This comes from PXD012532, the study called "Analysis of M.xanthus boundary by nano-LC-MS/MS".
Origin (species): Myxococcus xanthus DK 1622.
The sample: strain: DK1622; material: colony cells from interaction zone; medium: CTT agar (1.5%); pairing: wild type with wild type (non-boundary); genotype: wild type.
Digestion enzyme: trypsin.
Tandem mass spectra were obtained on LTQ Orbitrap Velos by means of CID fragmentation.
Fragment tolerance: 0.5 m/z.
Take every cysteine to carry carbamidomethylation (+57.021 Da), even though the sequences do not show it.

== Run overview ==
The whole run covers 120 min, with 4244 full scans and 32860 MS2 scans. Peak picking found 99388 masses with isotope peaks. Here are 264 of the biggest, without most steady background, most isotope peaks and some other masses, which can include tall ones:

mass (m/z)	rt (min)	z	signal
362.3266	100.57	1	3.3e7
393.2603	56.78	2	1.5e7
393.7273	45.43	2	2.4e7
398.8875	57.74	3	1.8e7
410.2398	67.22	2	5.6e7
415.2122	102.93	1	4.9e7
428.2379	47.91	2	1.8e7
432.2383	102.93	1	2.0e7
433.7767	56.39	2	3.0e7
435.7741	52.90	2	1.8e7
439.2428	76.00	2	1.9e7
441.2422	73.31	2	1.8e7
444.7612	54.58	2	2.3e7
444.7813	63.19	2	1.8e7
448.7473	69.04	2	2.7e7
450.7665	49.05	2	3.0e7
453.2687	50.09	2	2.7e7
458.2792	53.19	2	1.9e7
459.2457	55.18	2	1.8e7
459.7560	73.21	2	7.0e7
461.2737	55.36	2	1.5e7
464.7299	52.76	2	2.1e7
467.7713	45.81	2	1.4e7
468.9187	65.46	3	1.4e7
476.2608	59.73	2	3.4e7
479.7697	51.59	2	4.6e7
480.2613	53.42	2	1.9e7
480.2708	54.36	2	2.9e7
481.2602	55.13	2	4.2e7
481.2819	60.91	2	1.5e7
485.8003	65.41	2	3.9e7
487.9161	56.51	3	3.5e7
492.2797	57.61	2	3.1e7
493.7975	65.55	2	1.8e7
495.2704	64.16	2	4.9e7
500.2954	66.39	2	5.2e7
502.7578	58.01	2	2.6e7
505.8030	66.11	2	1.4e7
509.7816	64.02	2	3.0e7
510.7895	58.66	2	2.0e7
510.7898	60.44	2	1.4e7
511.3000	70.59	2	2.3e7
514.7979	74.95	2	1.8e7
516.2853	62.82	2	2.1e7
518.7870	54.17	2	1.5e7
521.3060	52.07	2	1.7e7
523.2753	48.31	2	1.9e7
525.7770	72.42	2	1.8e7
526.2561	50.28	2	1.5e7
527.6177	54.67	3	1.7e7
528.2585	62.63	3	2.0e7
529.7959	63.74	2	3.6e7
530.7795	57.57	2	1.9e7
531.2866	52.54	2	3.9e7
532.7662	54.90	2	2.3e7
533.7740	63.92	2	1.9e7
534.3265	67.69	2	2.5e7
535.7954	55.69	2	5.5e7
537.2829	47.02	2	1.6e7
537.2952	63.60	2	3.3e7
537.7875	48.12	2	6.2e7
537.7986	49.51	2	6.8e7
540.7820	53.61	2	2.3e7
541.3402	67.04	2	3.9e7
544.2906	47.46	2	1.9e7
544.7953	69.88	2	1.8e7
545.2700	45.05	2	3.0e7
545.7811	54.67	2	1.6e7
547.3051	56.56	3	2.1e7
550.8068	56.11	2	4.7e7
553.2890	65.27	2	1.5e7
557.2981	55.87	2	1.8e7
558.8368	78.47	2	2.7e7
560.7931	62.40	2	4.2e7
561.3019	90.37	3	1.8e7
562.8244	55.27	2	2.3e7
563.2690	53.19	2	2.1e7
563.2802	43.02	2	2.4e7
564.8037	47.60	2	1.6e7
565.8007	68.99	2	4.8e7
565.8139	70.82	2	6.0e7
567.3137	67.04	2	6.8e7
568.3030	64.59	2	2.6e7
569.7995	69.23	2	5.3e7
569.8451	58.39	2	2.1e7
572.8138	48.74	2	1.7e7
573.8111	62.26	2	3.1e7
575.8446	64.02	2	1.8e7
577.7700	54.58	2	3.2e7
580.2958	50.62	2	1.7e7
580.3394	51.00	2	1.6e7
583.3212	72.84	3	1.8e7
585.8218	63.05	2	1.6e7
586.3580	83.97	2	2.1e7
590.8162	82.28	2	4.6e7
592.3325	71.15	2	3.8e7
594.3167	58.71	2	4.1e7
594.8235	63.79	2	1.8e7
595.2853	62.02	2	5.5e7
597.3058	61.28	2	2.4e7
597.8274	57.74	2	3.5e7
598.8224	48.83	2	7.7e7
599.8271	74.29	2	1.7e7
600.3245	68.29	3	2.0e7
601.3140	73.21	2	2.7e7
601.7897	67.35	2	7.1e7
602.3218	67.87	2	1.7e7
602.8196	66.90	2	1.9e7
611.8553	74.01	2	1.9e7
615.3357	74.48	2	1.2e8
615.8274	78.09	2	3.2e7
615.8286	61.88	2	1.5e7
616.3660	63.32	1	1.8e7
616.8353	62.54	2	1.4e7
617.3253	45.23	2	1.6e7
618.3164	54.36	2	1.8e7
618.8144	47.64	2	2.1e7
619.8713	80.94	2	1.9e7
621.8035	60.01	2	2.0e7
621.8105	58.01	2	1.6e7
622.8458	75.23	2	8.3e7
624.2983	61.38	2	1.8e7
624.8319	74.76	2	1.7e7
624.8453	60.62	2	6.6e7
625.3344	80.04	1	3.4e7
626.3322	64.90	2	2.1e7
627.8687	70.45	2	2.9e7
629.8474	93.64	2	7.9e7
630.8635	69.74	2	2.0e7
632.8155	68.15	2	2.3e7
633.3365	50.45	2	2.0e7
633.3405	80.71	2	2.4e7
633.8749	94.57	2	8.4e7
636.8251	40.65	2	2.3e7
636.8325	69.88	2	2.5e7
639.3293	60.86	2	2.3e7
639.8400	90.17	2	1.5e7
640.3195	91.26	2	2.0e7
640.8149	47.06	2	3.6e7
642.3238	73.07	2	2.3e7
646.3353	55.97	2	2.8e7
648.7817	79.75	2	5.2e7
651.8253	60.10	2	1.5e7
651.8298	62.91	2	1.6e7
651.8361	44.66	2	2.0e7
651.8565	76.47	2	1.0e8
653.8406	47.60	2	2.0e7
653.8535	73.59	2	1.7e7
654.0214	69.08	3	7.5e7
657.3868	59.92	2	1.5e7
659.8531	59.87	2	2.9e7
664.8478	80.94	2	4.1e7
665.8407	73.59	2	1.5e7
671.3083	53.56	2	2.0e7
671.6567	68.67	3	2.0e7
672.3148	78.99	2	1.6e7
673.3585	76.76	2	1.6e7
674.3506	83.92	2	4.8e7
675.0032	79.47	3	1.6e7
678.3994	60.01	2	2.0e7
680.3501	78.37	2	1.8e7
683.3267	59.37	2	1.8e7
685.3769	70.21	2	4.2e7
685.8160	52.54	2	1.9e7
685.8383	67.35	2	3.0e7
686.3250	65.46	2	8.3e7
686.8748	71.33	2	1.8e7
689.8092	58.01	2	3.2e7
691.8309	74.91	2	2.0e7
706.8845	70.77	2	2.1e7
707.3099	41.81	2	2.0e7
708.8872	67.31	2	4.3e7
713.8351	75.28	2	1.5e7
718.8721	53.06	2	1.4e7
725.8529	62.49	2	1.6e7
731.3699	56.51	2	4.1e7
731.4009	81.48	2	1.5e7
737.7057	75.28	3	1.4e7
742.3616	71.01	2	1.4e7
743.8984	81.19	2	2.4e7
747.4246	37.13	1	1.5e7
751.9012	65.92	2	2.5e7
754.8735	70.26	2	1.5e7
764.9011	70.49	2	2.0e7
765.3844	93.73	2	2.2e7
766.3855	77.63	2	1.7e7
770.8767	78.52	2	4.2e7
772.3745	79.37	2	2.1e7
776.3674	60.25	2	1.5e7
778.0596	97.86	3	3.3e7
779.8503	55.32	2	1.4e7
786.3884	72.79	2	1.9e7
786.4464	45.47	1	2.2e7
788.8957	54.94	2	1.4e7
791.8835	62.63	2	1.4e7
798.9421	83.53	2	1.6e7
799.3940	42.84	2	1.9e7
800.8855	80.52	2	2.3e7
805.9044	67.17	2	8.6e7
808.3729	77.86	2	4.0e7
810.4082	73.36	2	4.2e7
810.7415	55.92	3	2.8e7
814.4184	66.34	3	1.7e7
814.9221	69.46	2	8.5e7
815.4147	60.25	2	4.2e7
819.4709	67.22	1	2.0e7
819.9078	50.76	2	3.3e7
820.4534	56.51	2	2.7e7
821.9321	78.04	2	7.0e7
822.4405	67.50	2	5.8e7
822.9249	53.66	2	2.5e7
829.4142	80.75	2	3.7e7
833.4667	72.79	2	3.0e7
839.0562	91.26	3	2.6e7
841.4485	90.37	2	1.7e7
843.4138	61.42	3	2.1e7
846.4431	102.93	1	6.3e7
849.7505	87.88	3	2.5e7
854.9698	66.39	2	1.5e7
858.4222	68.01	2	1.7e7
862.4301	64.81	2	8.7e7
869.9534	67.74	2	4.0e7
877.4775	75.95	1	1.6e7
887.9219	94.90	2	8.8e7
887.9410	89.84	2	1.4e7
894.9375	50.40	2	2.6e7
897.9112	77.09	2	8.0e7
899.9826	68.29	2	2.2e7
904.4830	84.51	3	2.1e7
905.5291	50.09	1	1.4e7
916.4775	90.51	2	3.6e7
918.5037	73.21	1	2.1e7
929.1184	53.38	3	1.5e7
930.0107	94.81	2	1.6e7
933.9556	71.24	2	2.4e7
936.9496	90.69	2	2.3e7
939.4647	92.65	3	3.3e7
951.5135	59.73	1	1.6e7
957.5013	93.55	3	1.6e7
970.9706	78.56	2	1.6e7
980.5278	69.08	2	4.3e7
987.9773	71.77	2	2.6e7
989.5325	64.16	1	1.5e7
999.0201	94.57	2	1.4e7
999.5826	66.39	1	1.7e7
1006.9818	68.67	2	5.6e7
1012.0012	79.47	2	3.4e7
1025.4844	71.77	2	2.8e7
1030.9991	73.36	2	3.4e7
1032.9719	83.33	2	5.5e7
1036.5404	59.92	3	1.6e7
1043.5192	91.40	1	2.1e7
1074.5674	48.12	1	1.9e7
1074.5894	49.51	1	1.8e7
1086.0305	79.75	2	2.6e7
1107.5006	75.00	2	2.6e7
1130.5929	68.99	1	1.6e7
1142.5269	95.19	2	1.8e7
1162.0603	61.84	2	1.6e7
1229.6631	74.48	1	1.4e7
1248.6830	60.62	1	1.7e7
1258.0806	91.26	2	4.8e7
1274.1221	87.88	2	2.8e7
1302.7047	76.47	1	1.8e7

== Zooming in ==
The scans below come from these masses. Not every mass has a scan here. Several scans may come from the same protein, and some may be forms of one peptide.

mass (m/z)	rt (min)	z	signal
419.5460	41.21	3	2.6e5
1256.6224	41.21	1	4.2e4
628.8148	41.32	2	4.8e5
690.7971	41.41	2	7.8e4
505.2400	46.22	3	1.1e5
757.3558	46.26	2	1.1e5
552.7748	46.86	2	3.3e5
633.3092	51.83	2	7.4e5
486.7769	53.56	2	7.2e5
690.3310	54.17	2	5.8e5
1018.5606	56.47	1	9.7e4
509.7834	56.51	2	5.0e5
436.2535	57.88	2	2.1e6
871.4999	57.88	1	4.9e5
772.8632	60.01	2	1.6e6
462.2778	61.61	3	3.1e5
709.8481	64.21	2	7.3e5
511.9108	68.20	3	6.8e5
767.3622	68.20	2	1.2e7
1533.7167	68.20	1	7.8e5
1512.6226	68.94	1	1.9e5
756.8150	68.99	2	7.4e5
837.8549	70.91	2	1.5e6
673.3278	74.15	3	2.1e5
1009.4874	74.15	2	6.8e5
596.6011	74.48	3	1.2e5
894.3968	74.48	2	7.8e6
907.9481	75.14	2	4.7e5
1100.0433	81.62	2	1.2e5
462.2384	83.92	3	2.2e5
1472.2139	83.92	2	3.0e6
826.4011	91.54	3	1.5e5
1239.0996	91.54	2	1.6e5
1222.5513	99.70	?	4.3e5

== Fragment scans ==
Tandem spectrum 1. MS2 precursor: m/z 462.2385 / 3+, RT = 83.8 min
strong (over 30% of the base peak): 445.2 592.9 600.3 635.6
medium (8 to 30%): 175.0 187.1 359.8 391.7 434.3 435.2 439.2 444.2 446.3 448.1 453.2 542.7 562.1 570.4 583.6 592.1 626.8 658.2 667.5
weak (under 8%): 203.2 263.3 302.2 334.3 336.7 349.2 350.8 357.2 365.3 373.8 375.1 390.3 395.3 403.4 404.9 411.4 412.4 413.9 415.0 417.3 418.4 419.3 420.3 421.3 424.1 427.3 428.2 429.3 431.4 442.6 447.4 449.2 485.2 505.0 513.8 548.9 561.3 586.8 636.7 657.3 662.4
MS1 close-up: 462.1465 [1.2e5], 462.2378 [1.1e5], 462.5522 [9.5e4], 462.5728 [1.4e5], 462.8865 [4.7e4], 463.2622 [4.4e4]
Best match: ADDFLRPGHIFP
How sure: near certain, 99%
Protein: 3,4-dihydroxy-2-butanone 4-phosphate synthase (ribBA, Q1D6W6)
Peak identities: b2 (187.1) | y2 (263.3) | b3 (302.2) | b6^2 (359.8) | y9^2 (542.7) | b10^2 (562.1) | y5 (570.4) | b11^2 (635.6) | y6 (667.5)

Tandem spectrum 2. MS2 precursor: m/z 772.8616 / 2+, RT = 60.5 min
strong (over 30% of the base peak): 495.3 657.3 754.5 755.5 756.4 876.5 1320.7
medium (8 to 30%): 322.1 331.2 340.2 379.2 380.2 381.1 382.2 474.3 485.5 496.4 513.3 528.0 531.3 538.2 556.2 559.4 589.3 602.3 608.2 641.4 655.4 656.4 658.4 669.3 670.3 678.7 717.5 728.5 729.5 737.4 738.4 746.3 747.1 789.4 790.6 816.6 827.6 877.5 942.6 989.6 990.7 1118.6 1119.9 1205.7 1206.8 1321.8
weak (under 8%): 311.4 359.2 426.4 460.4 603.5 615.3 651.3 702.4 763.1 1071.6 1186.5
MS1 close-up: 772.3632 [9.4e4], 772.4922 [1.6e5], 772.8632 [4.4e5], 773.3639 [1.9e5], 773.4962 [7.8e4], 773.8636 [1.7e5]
Best match: SHDSEISSIDDAIR
How sure: near certain, 99%
Protein: 3,4-dihydroxy-2-butanone 4-phosphate synthase (ribBA, Q1D6W6)
Peak identities: b3-H2O (322.1) | b3 (340.2) | y3 (359.2) | y4 (474.3) | y9^2 (495.3) | b5-H2O (538.2) | b5 (556.2) | y5 (589.3) | a6 (641.4) | b6-H2O (651.3) | b6 (669.3) | b6 iso1 (670.3) | y6 (702.4) | y13^2 (729.5) | b7-H2O (738.4) | y7 (789.4) | y7 iso1 (790.6) | y8 (876.5) | y8 iso1 (877.5) | y9 (989.6) | y9 iso1 (990.7) | b10 (1071.6) | y10 (1118.6) | b11 (1186.5) | y11 (1205.7) | y11 iso1 (1206.8) | y12 (1320.7) | y12 iso1 (1321.8)

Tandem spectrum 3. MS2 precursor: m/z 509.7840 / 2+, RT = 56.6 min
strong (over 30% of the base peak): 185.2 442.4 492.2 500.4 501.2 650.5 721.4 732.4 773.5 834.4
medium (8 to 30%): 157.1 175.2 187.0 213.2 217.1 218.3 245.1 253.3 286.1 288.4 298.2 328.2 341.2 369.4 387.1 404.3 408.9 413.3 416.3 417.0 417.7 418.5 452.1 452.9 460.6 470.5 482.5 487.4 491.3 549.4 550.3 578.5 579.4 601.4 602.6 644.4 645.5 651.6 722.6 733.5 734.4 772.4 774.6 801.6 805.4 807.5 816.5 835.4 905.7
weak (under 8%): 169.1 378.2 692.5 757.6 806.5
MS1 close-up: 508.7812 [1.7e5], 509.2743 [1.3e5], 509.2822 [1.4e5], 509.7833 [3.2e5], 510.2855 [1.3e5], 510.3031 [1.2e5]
Best match: LALATEMAAK
How sure: near certain, 99%
Protein: Lipoprotein (MXAN_4900, Q1D2R6)
Peak identities: a2 (157.1) | b2 (185.2) | b3 (298.2) | a4 (341.2) | b4 (369.4) | b5 (470.5) | prec-H2O^2 (501.2) | y5 (549.4) | y6 (650.5) | y6 iso1 (651.6) | y7 (721.4) | y7 iso1 (722.6) | b8 (801.6) | y8-H2O (816.5) | y8 (834.4) | y8 iso1 (835.4) | y9 (905.7)

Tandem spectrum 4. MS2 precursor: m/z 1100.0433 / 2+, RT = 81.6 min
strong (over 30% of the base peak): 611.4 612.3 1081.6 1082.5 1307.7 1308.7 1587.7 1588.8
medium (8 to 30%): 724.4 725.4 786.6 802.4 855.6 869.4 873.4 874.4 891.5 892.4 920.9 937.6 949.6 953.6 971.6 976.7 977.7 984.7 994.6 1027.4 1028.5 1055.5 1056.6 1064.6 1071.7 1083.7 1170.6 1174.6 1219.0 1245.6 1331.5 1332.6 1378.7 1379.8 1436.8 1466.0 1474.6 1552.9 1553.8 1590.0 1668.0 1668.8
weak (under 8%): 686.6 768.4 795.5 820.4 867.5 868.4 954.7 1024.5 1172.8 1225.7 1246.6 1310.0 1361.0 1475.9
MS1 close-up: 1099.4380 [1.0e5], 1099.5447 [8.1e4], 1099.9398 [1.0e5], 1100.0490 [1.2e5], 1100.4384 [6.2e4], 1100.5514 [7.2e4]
Best match: FVHFDSSAPDAASAALPPELR with an M+1 precursor
How sure: very likely, 90%
Protein: Lipoprotein (MXAN_4900, Q1D2R6)
Peak identities: y5 (611.4) | y5 iso1 (612.3) | y6 (724.4) | y7 (795.5) | b7-H2O (802.4) | b7 (820.4) | b8-H2O (873.4) | b8-H2O iso1 (874.4) | b8 (891.5) | b8 iso1 (892.4) | y9 (953.6) | y9 iso1 (954.7) | y19^2 (976.7) | y10 (1024.5) | b11 (1174.6) | b12 (1245.6) | b12 iso1 (1246.6) | y13 (1307.7) | y13 iso1 (1308.7) | b13 (1332.6) | y14 (1378.7) | y14 iso1 (1379.8) | b15 (1474.6) | y16 (1552.9) | b16 (1587.7) | b16 iso1 (1588.8)

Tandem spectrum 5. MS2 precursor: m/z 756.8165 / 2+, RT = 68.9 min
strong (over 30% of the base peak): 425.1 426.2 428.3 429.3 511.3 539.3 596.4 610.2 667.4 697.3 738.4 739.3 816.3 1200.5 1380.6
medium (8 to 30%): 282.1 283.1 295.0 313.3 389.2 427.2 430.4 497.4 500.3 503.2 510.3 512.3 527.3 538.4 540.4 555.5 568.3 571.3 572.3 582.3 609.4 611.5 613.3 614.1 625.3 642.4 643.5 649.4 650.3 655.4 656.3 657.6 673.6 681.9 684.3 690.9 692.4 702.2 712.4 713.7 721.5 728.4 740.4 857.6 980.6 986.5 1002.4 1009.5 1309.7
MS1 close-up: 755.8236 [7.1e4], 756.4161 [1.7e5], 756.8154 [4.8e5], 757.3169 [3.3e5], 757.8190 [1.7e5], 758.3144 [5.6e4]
Best match: LAQPTWCECYAN
How sure: near certain, 99%
Protein: Lipoprotein (MXAN_4900, Q1D2R6)
Peak identities: b3 (313.3) | b5 (511.3) | y4 (527.3) | y5 (656.3) | b6 (697.3) | y6 (816.3) | b8 (986.5) | y7 (1002.4) | y9 (1200.5) | b10 (1309.7) | b11 (1380.6)

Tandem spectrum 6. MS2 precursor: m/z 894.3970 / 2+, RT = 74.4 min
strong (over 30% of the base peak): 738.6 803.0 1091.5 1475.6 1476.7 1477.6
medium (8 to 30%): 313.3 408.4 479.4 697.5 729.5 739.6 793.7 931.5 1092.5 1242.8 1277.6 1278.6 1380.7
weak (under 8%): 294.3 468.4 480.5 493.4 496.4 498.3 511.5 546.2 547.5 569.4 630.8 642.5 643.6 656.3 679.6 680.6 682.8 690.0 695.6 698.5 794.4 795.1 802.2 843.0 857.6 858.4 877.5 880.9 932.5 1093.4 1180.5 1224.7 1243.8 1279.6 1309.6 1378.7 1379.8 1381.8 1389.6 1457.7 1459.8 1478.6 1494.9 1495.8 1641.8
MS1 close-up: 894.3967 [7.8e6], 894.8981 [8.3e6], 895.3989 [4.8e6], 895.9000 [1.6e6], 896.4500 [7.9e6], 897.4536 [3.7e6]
Against scan 5, the neutral mass is about 275.16 Da heavier. The peaks in common include scan 5's b3, b5, b6, b10 and b11. Moved by the same mass: scan 5's y5 to 931.5 (y7 here), y6 to 1091.5 (y8 here), y7 to 1277.6 (y9 here), y9 to 1475.6 (y11 here).
Best match: LAQPTWCECYANFK
How sure: near certain, 99%
Protein: Lipoprotein (MXAN_4900, Q1D2R6)
Peak identities: y2 (294.3) | b3 (313.3) | y3 (408.4) | y4 (479.4) | y4 iso1 (480.5) | b5-H2O (493.4) | b5 (511.5) | y8^2 (546.2) | y5 (642.5) | y5 iso1 (643.6) | b6-H2O (679.6) | b6-NH3 (680.6) | y10^2 (690.0) | b6 (697.5) | y11-H2O^2 (729.5) | y11^2 (738.6) | y12-H2O^2 (793.7) | b7 (857.6) | b7 iso1 (858.4) | y7 (931.5) | y7 iso1 (932.5) | y8 (1091.5) | y8 iso1 (1092.5) | y9 (1277.6) | y9 iso1 (1278.6) | b10 (1309.6) | y10 (1378.7) | y10 iso1 (1379.8) | b11 (1380.7) | b11 iso1 (1381.8) | y11-H2O (1457.7) | y11 (1475.6) | y11 iso1 (1476.7) | b13 (1641.8)

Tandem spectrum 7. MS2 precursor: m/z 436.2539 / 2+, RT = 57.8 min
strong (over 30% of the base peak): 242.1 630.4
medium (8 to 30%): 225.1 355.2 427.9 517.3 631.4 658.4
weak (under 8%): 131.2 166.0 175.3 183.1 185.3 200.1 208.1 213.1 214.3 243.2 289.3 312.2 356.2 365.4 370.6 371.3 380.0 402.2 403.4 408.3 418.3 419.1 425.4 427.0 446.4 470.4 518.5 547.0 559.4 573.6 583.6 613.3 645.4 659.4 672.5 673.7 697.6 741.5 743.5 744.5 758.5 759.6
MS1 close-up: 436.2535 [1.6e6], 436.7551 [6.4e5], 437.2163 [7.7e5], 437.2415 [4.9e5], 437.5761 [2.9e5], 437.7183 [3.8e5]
Best match: LQLDLNR
How sure: near certain, 99%
Protein: Lipoprotein (MXAN_4900, Q1D2R6)
Peak identities: b2-NH3 (225.1) | b2 (242.1) | y2 (289.3) | b3 (355.2) | b3 iso1 (356.2) | y3 (402.2) | y3 iso1 (403.4) | b4 (470.4) | y4 (517.3) | y5-NH3 (613.3) | y5 (630.4) | y5 iso1 (631.4) | y6 (758.5) | y6 iso1 (759.6)

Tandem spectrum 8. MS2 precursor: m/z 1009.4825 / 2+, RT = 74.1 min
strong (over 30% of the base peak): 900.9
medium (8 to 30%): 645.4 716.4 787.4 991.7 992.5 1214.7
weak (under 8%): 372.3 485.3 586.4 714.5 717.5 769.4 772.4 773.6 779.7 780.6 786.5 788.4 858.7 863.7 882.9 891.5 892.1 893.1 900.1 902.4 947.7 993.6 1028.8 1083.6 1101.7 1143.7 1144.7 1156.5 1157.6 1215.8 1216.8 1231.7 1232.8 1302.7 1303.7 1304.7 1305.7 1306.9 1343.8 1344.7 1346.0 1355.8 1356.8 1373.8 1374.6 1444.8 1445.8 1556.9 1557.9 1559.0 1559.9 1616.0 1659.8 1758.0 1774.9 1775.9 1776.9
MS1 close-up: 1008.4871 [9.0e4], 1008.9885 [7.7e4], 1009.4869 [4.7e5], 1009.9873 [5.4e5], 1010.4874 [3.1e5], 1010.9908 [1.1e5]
Best match: FAPSGNTEADQLAACLQPK
How sure: near certain, 99%
Protein: Lipoprotein (MXAN_4900, Q1D2R6)
Peak identities: y3 (372.3) | y4 (485.3) | y5 (645.4) | y6 (716.4) | y6 iso1 (717.5) | y7-H2O (769.4) | b8-NH3 or y7 (787.4) | y17-H2O^2 (891.5) | y17^2 (900.9) | y9 (1028.8) | b11-NH3 (1101.7) | y10 (1143.7) | y11 (1214.7) | y11 iso1 (1215.8) | b12 (1231.7) | b12 iso1 (1232.8) | b13 (1302.7) | y12 (1343.8) | y12 iso1 (1344.7) | b14 (1373.8) | b14 iso1 (1374.6) | y13 (1444.8) | b17-NH3 (1758.0) | b17 (1774.9) | b17 iso1 (1775.9)

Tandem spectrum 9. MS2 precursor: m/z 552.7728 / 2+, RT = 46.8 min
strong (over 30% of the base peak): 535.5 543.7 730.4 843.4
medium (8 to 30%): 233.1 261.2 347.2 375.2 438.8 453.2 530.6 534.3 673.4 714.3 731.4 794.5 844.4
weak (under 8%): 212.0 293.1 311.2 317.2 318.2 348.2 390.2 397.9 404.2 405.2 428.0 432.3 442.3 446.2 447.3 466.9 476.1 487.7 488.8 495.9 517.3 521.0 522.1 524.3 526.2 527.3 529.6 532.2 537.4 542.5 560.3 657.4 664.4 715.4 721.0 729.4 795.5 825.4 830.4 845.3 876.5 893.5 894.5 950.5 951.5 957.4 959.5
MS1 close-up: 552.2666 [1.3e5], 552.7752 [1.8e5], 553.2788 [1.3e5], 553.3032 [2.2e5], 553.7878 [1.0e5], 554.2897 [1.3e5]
Best match: GPGYGLNEAAR
How sure: near certain, 99%
Protein: Energy transducer TonB (BHS09_32575, A0AAE6G5K7)
Peak identities: b3 (212.0) | y3 (317.2) | a4 (347.2) | b4 (375.2) | a5 (404.2) | b5 (432.3) | y4 (446.2) | a6 (517.3) | b6-H2O (527.3) | prec-H2O^2 (543.7) | y5 (560.3) | y6 (673.4) | y7 (730.4) | y7 iso1 (731.4) | y8-NH3 (876.5) | y8 (893.5) | y8 iso1 (894.5) | y9 (950.5) | y9 iso1 (951.5)

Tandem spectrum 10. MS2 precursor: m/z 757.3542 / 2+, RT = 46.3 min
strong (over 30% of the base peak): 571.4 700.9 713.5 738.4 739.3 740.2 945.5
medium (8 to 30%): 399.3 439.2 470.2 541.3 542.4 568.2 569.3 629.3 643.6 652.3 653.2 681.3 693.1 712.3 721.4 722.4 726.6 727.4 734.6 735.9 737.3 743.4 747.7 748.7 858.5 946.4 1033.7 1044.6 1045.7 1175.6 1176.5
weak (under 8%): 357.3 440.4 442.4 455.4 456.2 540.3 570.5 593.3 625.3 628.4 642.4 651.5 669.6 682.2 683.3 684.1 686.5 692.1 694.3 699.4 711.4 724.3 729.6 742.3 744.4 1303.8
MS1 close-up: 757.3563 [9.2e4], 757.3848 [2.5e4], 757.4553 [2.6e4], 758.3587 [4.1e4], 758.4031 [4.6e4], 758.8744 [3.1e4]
Best match: LPQMVSDNTESHR
How sure: near certain, 99%
Protein: 3,4-dihydroxy-2-butanone 4-phosphate synthase (ribBA, Q1D6W6)
Peak identities: y3 (399.3) | a4 (442.4) | b4 (470.2) | a5 (541.3) | b5 (569.3) | b5 iso1 (570.5) | a6 (628.4) | y5 (629.3) | y11^2 (652.3) | y12^2 (700.9) | y6 (743.4) | y6 iso1 (744.4) | prec-H2O^2 (748.7) | y7 (858.5) | y8 (945.5) | y8 iso1 (946.4) | y9 (1044.6) | y9 iso1 (1045.7) | y10 (1175.6) | y10 iso1 (1176.5) | y11 (1303.8)

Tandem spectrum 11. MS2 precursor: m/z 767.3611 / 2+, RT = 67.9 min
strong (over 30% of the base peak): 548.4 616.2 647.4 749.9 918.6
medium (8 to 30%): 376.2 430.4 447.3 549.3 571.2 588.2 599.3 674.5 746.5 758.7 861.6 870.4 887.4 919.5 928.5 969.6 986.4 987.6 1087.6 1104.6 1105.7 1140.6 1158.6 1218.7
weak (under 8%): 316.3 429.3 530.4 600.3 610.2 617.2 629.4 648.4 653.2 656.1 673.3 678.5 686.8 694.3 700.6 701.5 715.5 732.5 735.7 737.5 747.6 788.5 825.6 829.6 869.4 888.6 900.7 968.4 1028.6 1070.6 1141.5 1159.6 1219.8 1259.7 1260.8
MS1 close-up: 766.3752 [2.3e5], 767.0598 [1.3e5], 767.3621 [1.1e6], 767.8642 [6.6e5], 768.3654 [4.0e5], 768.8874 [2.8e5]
Best match: DAENWGDVVTATQK
How sure: near certain, 99%
Protein: Lipoprotein (MXAN_4900, Q1D2R6)
Peak identities: y3 (376.2) | y4-H2O (429.3) | b4 or y4-NH3 (430.4) | y4 (447.3) | y5-H2O (530.4) | y5 (548.4) | y5 iso1 (549.3) | a5 (588.2) | b5-NH3 (599.3) | b5-NH3 iso1 (600.3) | b5 (616.2) | b5 iso1 (617.2) | y6-H2O (629.4) | y6 (647.4) | y6 iso1 (648.4) | b6 (673.3) | y12^2 (674.5) | y7 (746.5) | y7 iso1 (747.6) | prec-H2O^2 (758.7) | y8 (861.6) | b8-H2O (869.4) | b8-NH3 (870.4) | b8 (887.4) | b8 iso1 (888.6) | y9 (918.6) | y9 iso1 (919.5) | b9-H2O (968.4) | b9 (986.4) | b10 or y10-NH3 (1087.6) | y10 (1104.6) | y10 iso1 (1105.7) | b11-H2O (1140.6) | b11 (1158.6) | b11 iso1 (1159.6) | y11 (1218.7) | y11 iso1 (1219.8) | b12 (1259.7) | b12 iso1 (1260.8)

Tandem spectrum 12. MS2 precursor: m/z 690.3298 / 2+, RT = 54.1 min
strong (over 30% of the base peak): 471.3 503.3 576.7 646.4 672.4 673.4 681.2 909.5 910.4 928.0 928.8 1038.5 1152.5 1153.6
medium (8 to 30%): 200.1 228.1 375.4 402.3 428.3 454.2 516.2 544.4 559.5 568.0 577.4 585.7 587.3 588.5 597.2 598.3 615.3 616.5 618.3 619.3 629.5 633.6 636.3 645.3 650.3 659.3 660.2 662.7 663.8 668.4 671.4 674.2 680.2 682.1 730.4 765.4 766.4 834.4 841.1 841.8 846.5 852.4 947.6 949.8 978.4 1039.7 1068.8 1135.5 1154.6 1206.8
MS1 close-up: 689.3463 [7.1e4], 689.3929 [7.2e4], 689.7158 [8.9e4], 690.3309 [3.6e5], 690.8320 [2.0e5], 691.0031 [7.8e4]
Best match: NINEGSDFTGAVR
How sure: near certain, 99%
Protein: Lipoprotein (MXAN_4900, Q1D2R6)
Peak identities: a2 (200.1) | b2 (228.1) | y4 (402.3) | b4-NH3 (454.2) | b4 (471.3) | y5 (503.3) | y11^2 (576.7) | a6 (587.3) | b6-H2O (597.2) | b6 (615.3) | y12^2 (633.6) | y6 (650.3) | prec-H2O^2 (681.2) | b7 (730.4) | y7 (765.4) | y7 iso1 (766.4) | y8-H2O (834.4) | y8 (852.4) | y9 (909.5) | y9 iso1 (910.4) | b9 (978.4) | y10 (1038.5) | y11-NH3 (1135.5) | y11 (1152.5) | y11 iso1 (1153.6)

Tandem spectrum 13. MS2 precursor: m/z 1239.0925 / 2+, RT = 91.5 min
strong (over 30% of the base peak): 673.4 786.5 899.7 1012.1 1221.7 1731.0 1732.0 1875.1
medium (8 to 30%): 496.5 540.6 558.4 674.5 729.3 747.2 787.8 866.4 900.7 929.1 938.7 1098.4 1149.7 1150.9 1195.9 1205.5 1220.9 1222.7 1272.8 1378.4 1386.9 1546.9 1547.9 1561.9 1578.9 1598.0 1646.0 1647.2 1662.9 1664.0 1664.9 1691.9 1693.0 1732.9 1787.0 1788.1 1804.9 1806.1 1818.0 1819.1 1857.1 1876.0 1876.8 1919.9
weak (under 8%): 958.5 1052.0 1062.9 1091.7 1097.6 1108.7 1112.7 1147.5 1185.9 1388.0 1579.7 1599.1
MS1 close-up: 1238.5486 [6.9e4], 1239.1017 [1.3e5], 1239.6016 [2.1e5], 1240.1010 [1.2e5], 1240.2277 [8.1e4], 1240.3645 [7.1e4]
Best match: ALGDVFGSPSCNCNVLLDQALAR
How sure: near certain, 99%
Protein: 3,4-dihydroxy-2-butanone 4-phosphate synthase (ribBA, Q1D6W6)
Peak identities: y5 (558.4) | y6 (673.4) | y6 iso1 (674.5) | y7 (786.5) | y8 (899.7) | y8 iso1 (900.7) | y17-H2O^2 (929.1) | y19-H2O^2 (1052.0) | b11 (1091.7) | y10 (1112.7) | y21^2 (1147.5) | y11 (1272.8) | y12 (1386.9) | y12 iso1 (1388.0) | y13 (1546.9) | y13 iso1 (1547.9) | b15-NH3 (1561.9) | b15 (1578.9) | b15 iso1 (1579.7) | b16 (1691.9) | b16 iso1 (1693.0) | y15 (1731.0) | y15 iso1 (1732.0) | b17-H2O (1787.0) | b17-H2O iso1 (1788.1) | b17 (1804.9) | b17 iso1 (1806.1) | y16 (1818.0) | y16 iso1 (1819.1) | y17 (1875.1) | y17 iso1 (1876.0) | b18 (1919.9)

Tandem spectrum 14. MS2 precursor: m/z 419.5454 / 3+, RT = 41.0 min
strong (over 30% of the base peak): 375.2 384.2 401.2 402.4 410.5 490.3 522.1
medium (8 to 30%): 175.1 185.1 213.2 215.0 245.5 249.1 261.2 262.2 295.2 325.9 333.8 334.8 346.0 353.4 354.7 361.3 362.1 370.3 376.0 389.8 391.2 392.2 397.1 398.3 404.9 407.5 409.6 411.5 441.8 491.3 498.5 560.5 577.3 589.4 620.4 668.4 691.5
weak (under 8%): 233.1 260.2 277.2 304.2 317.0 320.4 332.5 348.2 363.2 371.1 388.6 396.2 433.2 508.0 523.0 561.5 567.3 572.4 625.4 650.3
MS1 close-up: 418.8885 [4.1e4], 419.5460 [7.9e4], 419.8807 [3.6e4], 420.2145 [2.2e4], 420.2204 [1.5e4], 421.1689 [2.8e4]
Best match: AGHTEATVDLSR
How sure: near certain, 99%
Protein: 3,4-dihydroxy-2-butanone 4-phosphate synthase (ribBA, Q1D6W6)
Peak identities: y1 (175.1) | y2 (262.2) | b7^2 (334.8) | y3 (375.2) | y3 iso1 (376.0) | b8^2 (384.2) | b9^2 (441.8) | y4 (490.3) | y4 iso1 (491.3) | b10^2 (498.5) | b6 (567.3) | y5-NH3 (572.4) | y5 (589.4) | b7-H2O (650.3) | b7 (668.4)

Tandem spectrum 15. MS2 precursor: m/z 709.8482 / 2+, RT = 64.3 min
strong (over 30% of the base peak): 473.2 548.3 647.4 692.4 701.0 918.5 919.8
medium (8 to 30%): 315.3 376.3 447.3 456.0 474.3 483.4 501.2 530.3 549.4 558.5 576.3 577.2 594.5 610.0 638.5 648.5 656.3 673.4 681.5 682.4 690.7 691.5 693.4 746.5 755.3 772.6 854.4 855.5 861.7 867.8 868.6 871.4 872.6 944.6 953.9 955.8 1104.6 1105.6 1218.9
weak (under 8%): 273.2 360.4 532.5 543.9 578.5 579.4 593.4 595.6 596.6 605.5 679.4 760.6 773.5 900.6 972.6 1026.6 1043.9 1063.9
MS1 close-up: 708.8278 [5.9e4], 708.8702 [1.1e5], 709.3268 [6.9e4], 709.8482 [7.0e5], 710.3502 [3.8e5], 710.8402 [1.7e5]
Against scan 11, this peptide measures about 115.03 Da lighter. Recurring here: scan 11's y3, y4, y5, y6, y7, y9 and y10. Shifted by that mass: scan 11's b5 to 501.2 (b4 here), b9 to 871.4 (b8 here).
Best match: AENWGDVVTATQK
How sure: near certain, 99%
Protein: Lipoprotein (MXAN_4900, Q1D2R6)
Peak identities: b3 or y6-H2O^2 (315.3) | y3 (376.3) | y4 (447.3) | a4 (473.2) | b4 (501.2) | a5 (530.3) | y10-H2O^2 (543.9) | y5 (548.3) | y5 iso1 (549.4) | y11^2 (610.0) | y6 (647.4) | y6 iso1 (648.5) | b6-NH3 (656.3) | b6 (673.4) | prec-H2O^2 (701.0) | y7 (746.5) | b7-NH3 (755.3) | b8-NH3 (854.4) | b8-NH3 iso1 (855.5) | b8 (871.4) | b8 iso1 (872.6) | y9-H2O (900.6) | y9 (918.5) | b9 (972.6) | b10-NH3 (1026.6) | y10 (1104.6) | y10 iso1 (1105.6)

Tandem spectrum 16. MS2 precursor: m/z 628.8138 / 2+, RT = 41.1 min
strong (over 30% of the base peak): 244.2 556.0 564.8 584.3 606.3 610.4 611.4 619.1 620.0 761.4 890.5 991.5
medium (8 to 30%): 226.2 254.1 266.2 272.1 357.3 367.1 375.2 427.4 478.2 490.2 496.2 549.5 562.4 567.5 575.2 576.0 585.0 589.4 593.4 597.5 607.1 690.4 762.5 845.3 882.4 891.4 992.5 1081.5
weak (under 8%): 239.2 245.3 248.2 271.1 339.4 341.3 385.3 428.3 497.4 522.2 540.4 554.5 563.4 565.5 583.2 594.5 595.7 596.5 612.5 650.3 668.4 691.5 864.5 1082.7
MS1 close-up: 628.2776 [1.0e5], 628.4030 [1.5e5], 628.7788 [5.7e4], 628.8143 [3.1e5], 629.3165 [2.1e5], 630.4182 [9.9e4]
Same neutral mass as scan 14, at another charge and at about the same time. Shared peaks include scan 14's b7, y3, y4 and y5.
Best match: AGHTEATVDLSR
How sure: near certain, 99%
Protein: 3,4-dihydroxy-2-butanone 4-phosphate synthase (ribBA, Q1D6W6)
Peak identities: b3-H2O (248.2) | b3 (266.2) | y3-H2O (357.3) | b4 (367.1) | y3 (375.2) | b5-H2O (478.2) | y4 (490.2) | b5 (496.2) | b5 iso1 (497.4) | y10^2 (564.8) | y5 (589.4) | y11^2 (593.4) | prec-H2O^2 (620.0) | b7-H2O (650.3) | b7 (668.4) | y6 (690.4) | y6 iso1 (691.5) | y7 (761.4) | y7 iso1 (762.5) | b9-H2O (864.5) | b9 (882.4) | y8 (890.5) | y8 iso1 (891.4) | y9 (991.5) | y9 iso1 (992.5)

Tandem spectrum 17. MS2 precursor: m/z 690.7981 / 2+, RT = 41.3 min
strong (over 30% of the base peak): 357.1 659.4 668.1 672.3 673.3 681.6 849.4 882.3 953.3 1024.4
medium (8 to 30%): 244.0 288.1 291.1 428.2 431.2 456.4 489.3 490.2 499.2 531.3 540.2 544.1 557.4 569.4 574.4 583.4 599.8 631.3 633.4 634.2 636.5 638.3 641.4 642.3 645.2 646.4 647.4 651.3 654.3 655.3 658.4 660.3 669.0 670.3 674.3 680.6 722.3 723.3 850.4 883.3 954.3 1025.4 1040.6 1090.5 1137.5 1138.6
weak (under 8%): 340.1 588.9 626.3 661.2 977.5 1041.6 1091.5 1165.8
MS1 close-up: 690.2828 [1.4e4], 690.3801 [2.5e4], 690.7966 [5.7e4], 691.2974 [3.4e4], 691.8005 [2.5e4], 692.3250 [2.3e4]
Best match: DQLAACGDCVGSK
How sure: near certain, 99%
Protein: Lipoprotein (MXAN_6600, Q1CY04)
Peak identities: b2 (244.0) | y3 (291.1) | b3-NH3 (340.1) | b3 (357.1) | b4 (428.2) | b5 (499.2) | y11^2 (569.4) | a6 (631.3) | y12^2 (633.4) | b6 (659.4) | prec-H2O^2 (681.6) | y7 (722.3) | y7 iso1 (723.3) | y8 (882.3) | y8 iso1 (883.3) | y9 (953.3) | y9 iso1 (954.3) | y10 (1024.4) | y10 iso1 (1025.4) | b10 (1090.5) | b10 iso1 (1091.5) | y11 (1137.5) | y11 iso1 (1138.6)

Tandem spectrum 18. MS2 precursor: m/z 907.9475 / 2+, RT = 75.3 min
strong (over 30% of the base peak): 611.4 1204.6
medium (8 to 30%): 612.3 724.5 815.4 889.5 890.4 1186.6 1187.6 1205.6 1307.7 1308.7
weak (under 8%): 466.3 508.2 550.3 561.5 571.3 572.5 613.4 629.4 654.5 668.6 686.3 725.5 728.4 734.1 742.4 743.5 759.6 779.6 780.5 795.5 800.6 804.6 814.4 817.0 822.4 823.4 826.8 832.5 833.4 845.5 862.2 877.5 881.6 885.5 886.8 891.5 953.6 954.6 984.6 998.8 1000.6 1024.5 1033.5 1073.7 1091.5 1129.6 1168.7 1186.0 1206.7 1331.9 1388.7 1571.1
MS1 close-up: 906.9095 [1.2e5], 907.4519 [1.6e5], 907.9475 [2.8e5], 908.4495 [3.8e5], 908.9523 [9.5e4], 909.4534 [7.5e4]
Best match: FDSSAPDAASAALPPELR
How sure: very likely, 90%
Protein: Lipoprotein (MXAN_4900, Q1D2R6)
Peak identities: b5 (508.2) | y5 (611.4) | y5 iso1 (612.3) | y13^2 (654.5) | y6 (724.5) | y6 iso1 (725.5) | y7 (795.5) | y9 (953.6) | y9 iso1 (954.6) | b12 (1091.5) | b13-H2O (1186.6) | b13-H2O iso1 (1187.6) | b13 (1204.6) | b13 iso1 (1205.6) | y13 (1307.7) | y13 iso1 (1308.7)

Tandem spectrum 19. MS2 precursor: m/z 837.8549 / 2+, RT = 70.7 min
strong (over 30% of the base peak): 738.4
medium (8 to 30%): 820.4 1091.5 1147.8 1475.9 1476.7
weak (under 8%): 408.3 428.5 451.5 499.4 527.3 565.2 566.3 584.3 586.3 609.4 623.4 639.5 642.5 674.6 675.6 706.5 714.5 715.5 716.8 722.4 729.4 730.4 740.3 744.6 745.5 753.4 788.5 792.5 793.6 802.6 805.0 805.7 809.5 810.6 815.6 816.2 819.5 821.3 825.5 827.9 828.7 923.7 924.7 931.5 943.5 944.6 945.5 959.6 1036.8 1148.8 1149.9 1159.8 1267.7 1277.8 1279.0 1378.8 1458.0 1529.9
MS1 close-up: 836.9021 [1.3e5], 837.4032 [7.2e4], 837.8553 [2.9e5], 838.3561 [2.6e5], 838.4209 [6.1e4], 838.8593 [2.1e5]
Relative to scan 6, the neutral mass is about 113.08 Da lighter. Recurring here: scan 6's y7, y8, y9, y11 and y11^2.
Best match: AQPTWCECYANFK
How sure: near certain, 99%
Protein: Lipoprotein (MXAN_4900, Q1D2R6)
Peak identities: y9^2 (639.5) | y11^2 (738.4) | y7 (931.5) | y8 (1091.5) | y9 (1277.8) | y11 (1475.9) | y11 iso1 (1476.7)

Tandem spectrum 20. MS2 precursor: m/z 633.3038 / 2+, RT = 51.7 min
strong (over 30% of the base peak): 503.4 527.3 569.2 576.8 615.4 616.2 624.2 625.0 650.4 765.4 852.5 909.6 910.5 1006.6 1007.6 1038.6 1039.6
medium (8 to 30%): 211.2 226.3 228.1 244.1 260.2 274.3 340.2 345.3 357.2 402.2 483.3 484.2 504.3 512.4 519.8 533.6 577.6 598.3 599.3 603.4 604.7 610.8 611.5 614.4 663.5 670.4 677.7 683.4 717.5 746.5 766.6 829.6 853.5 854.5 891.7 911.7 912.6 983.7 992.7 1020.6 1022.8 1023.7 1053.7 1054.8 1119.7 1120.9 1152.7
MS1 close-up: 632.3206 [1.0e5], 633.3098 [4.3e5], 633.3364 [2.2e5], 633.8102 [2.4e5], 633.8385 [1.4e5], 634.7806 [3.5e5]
Against scan 12, this peptide measures about 114.05 Da lighter. Shared peaks include scan 12's y4, y5, y6, y7, y8, y9, y10 and y11^2. Moved by the same mass: scan 12's b4 to 357.2 (b3 here), b7 to 616.2 (b6 here).
Best match: INEGSDFTGAVR
How sure: near certain, 99%
Protein: Lipoprotein (MXAN_4900, Q1D2R6)
Peak identities: b2-NH3 (211.2) | b2 (228.1) | y2 (274.3) | b3-NH3 (340.2) | y3 (345.3) | b3 (357.2) | y4 (402.2) | b5-H2O (483.3) | b5-NH3 (484.2) | y5 (503.4) | y5 iso1 (504.3) | y10^2 (519.8) | y11^2 (576.8) | b6-H2O (598.3) | b6-NH3 (599.3) | b6 (616.2) | prec-H2O^2 (624.2) | y6 (650.4) | y7 (765.4) | y7 iso1 (766.6) | y8 (852.5) | y8 iso1 (853.5) | y9 (909.6) | y9 iso1 (910.5) | y10 (1038.6) | y10 iso1 (1039.6)

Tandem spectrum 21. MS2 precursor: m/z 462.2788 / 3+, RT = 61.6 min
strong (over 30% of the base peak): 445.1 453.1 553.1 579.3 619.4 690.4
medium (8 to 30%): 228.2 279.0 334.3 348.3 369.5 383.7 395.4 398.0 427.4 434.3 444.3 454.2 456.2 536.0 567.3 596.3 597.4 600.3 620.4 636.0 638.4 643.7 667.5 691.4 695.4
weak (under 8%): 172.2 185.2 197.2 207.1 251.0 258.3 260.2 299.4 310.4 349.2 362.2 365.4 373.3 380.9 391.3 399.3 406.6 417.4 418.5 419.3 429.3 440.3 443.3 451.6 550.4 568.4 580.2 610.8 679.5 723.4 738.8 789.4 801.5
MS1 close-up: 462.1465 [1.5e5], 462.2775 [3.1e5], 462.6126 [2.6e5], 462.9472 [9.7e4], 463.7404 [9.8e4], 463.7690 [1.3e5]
Best match: VKPGVDVAYPVLK
How sure: near certain, 99%
Protein: Uncharacterized protein TP-0789 domain-containing protein (MXAN_2427, Q1D9M6)
Peak identities: b2 (228.2) | y2 (260.2) | b7^2 (348.3) | b8^2 (383.7) | y7^2 (395.4) | y8^2 (453.1) | y11^2 (579.3) | b6 (596.3) | b6 iso1 (597.4) | y5 (619.4) | y5 iso1 (620.4) | y12^2 (643.7) | y6 (690.4) | y6 iso1 (691.4) | b7 (695.4) | y7 (789.4)

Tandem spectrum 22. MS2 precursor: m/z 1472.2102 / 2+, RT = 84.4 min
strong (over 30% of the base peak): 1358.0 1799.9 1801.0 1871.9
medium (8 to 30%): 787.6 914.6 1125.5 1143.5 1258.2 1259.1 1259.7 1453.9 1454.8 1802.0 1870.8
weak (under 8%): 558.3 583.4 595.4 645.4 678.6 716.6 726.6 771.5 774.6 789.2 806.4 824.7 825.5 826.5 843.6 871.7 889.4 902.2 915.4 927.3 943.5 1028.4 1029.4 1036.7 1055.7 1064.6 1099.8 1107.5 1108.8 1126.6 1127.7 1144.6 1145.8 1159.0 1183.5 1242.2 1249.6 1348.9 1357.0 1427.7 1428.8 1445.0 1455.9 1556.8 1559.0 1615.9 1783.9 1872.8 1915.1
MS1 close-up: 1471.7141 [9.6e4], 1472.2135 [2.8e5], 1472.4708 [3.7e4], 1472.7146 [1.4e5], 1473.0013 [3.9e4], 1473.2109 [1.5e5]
Compared with scan 8, the neutral mass is about 925.46 Da heavier. Shared peaks include scan 8's y5, y6, y9 and y10.
Best match: TQ[+0.9840]PTPAEVTFAPSGNTEADQLAACLQPK
How sure: very likely, 85%
Protein: Lipoprotein (MXAN_4900, Q1D2R6)
Peak identities: y5 (645.4) | y6 (716.6) | b7 (726.6) | y7 (787.6) | y9 (1028.4) | y9 iso1 (1029.4) | b10-H2O (1055.7) | y10-H2O (1125.5) | b11-NH3 (1127.7) | y10 (1143.5) | y24^2 (1258.2) | y13-NH3 (1427.7) | y13-NH3 iso1 (1428.8) | y14 (1559.0) | y15 (1615.9) | b18-NH3 (1783.9) | y17 (1799.9) | y18 (1870.8) | y18 iso1 (1871.9)

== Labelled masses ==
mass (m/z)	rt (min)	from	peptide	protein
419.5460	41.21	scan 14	AGHTEATVDLSR	ribBA
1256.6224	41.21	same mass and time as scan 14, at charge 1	AGHTEATVDLSR	ribBA
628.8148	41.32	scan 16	AGHTEATVDLSR	ribBA
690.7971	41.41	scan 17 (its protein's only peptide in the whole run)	DQLAACGDCVGSK	Lipoprotein (Q1CY04) (rests on one peptide)
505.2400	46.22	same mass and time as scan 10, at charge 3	LPQMVSDNTESHR	ribBA
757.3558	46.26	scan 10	LPQMVSDNTESHR	ribBA
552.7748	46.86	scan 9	GPGYGLNEAAR	Energy transducer TonB (A0AAE6G5K7)
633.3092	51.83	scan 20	INEGSDFTGAVR	Lipoprotein (Q1D2R6)
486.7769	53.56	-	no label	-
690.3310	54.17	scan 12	NINEGSDFTGAVR	Lipoprotein (Q1D2R6)
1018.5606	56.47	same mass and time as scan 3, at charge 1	LALATEMAAK	Lipoprotein (Q1D2R6)
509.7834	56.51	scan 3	LALATEMAAK	Lipoprotein (Q1D2R6)
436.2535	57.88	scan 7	LQLDLNR	Lipoprotein (Q1D2R6)
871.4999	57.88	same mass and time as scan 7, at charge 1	LQLDLNR	Lipoprotein (Q1D2R6)
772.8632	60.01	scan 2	SHDSEISSIDDAIR	ribBA
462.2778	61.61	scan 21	VKPGVDVAYPVLK	Uncharacterized protein TP-0789 domain-containing protein (Q1D9M6)
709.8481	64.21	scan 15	AENWGDVVTATQK	Lipoprotein (Q1D2R6)
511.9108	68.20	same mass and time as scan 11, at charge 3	DAENWGDVVTATQK	Lipoprotein (Q1D2R6)
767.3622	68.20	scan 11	DAENWGDVVTATQK	Lipoprotein (Q1D2R6)
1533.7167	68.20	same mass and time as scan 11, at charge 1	DAENWGDVVTATQK	Lipoprotein (Q1D2R6)
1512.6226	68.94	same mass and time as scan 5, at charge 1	LAQPTWCECYAN	Lipoprotein (Q1D2R6)
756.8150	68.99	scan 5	LAQPTWCECYAN	Lipoprotein (Q1D2R6)
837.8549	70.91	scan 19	AQPTWCECYANFK	Lipoprotein (Q1D2R6)
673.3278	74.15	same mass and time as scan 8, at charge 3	FAPSGNTEADQLAACLQPK	Lipoprotein (Q1D2R6)
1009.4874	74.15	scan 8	FAPSGNTEADQLAACLQPK	Lipoprotein (Q1D2R6)
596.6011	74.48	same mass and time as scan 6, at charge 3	LAQPTWCECYANFK	Lipoprotein (Q1D2R6)
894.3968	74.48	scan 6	LAQPTWCECYANFK	Lipoprotein (Q1D2R6)
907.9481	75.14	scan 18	FDSSAPDAASAALPPELR	Lipoprotein (Q1D2R6)
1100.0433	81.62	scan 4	FVHFDSSAPDAASAALPPELR with an M+1 precursor	Lipoprotein (Q1D2R6)
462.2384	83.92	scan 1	ADDFLRPGHIFP	ribBA
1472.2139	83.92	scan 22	TQ[+0.9840]PTPAEVTFAPSGNTEADQLAACLQPK	Lipoprotein (Q1D2R6)
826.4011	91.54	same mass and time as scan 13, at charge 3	ALGDVFGSPSCNCNVLLDQALAR	ribBA
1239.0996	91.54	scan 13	ALGDVFGSPSCNCNVLLDQALAR	ribBA
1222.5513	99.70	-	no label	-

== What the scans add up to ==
- Scans 1, 2, 10, 13, 14 and 16: 5 peptides of 3,4-dihydroxy-2-butanone 4-phosphate synthase (ribBA, Q1D6W6). These scans cover residues 2-15, 74-86, 122-133, 145-156 and 263-285 of its 373 residues.
- Scans 3, 4, 5, 6, 7, 8, 11, 12, 15, 18, 19, 20 and 22: 13 peptides of Lipoprotein (MXAN_4900, Q1D2R6). These scans cover residues 161-187, 203-230, 249-269, 271-277 and 346-369 of its 397 residues.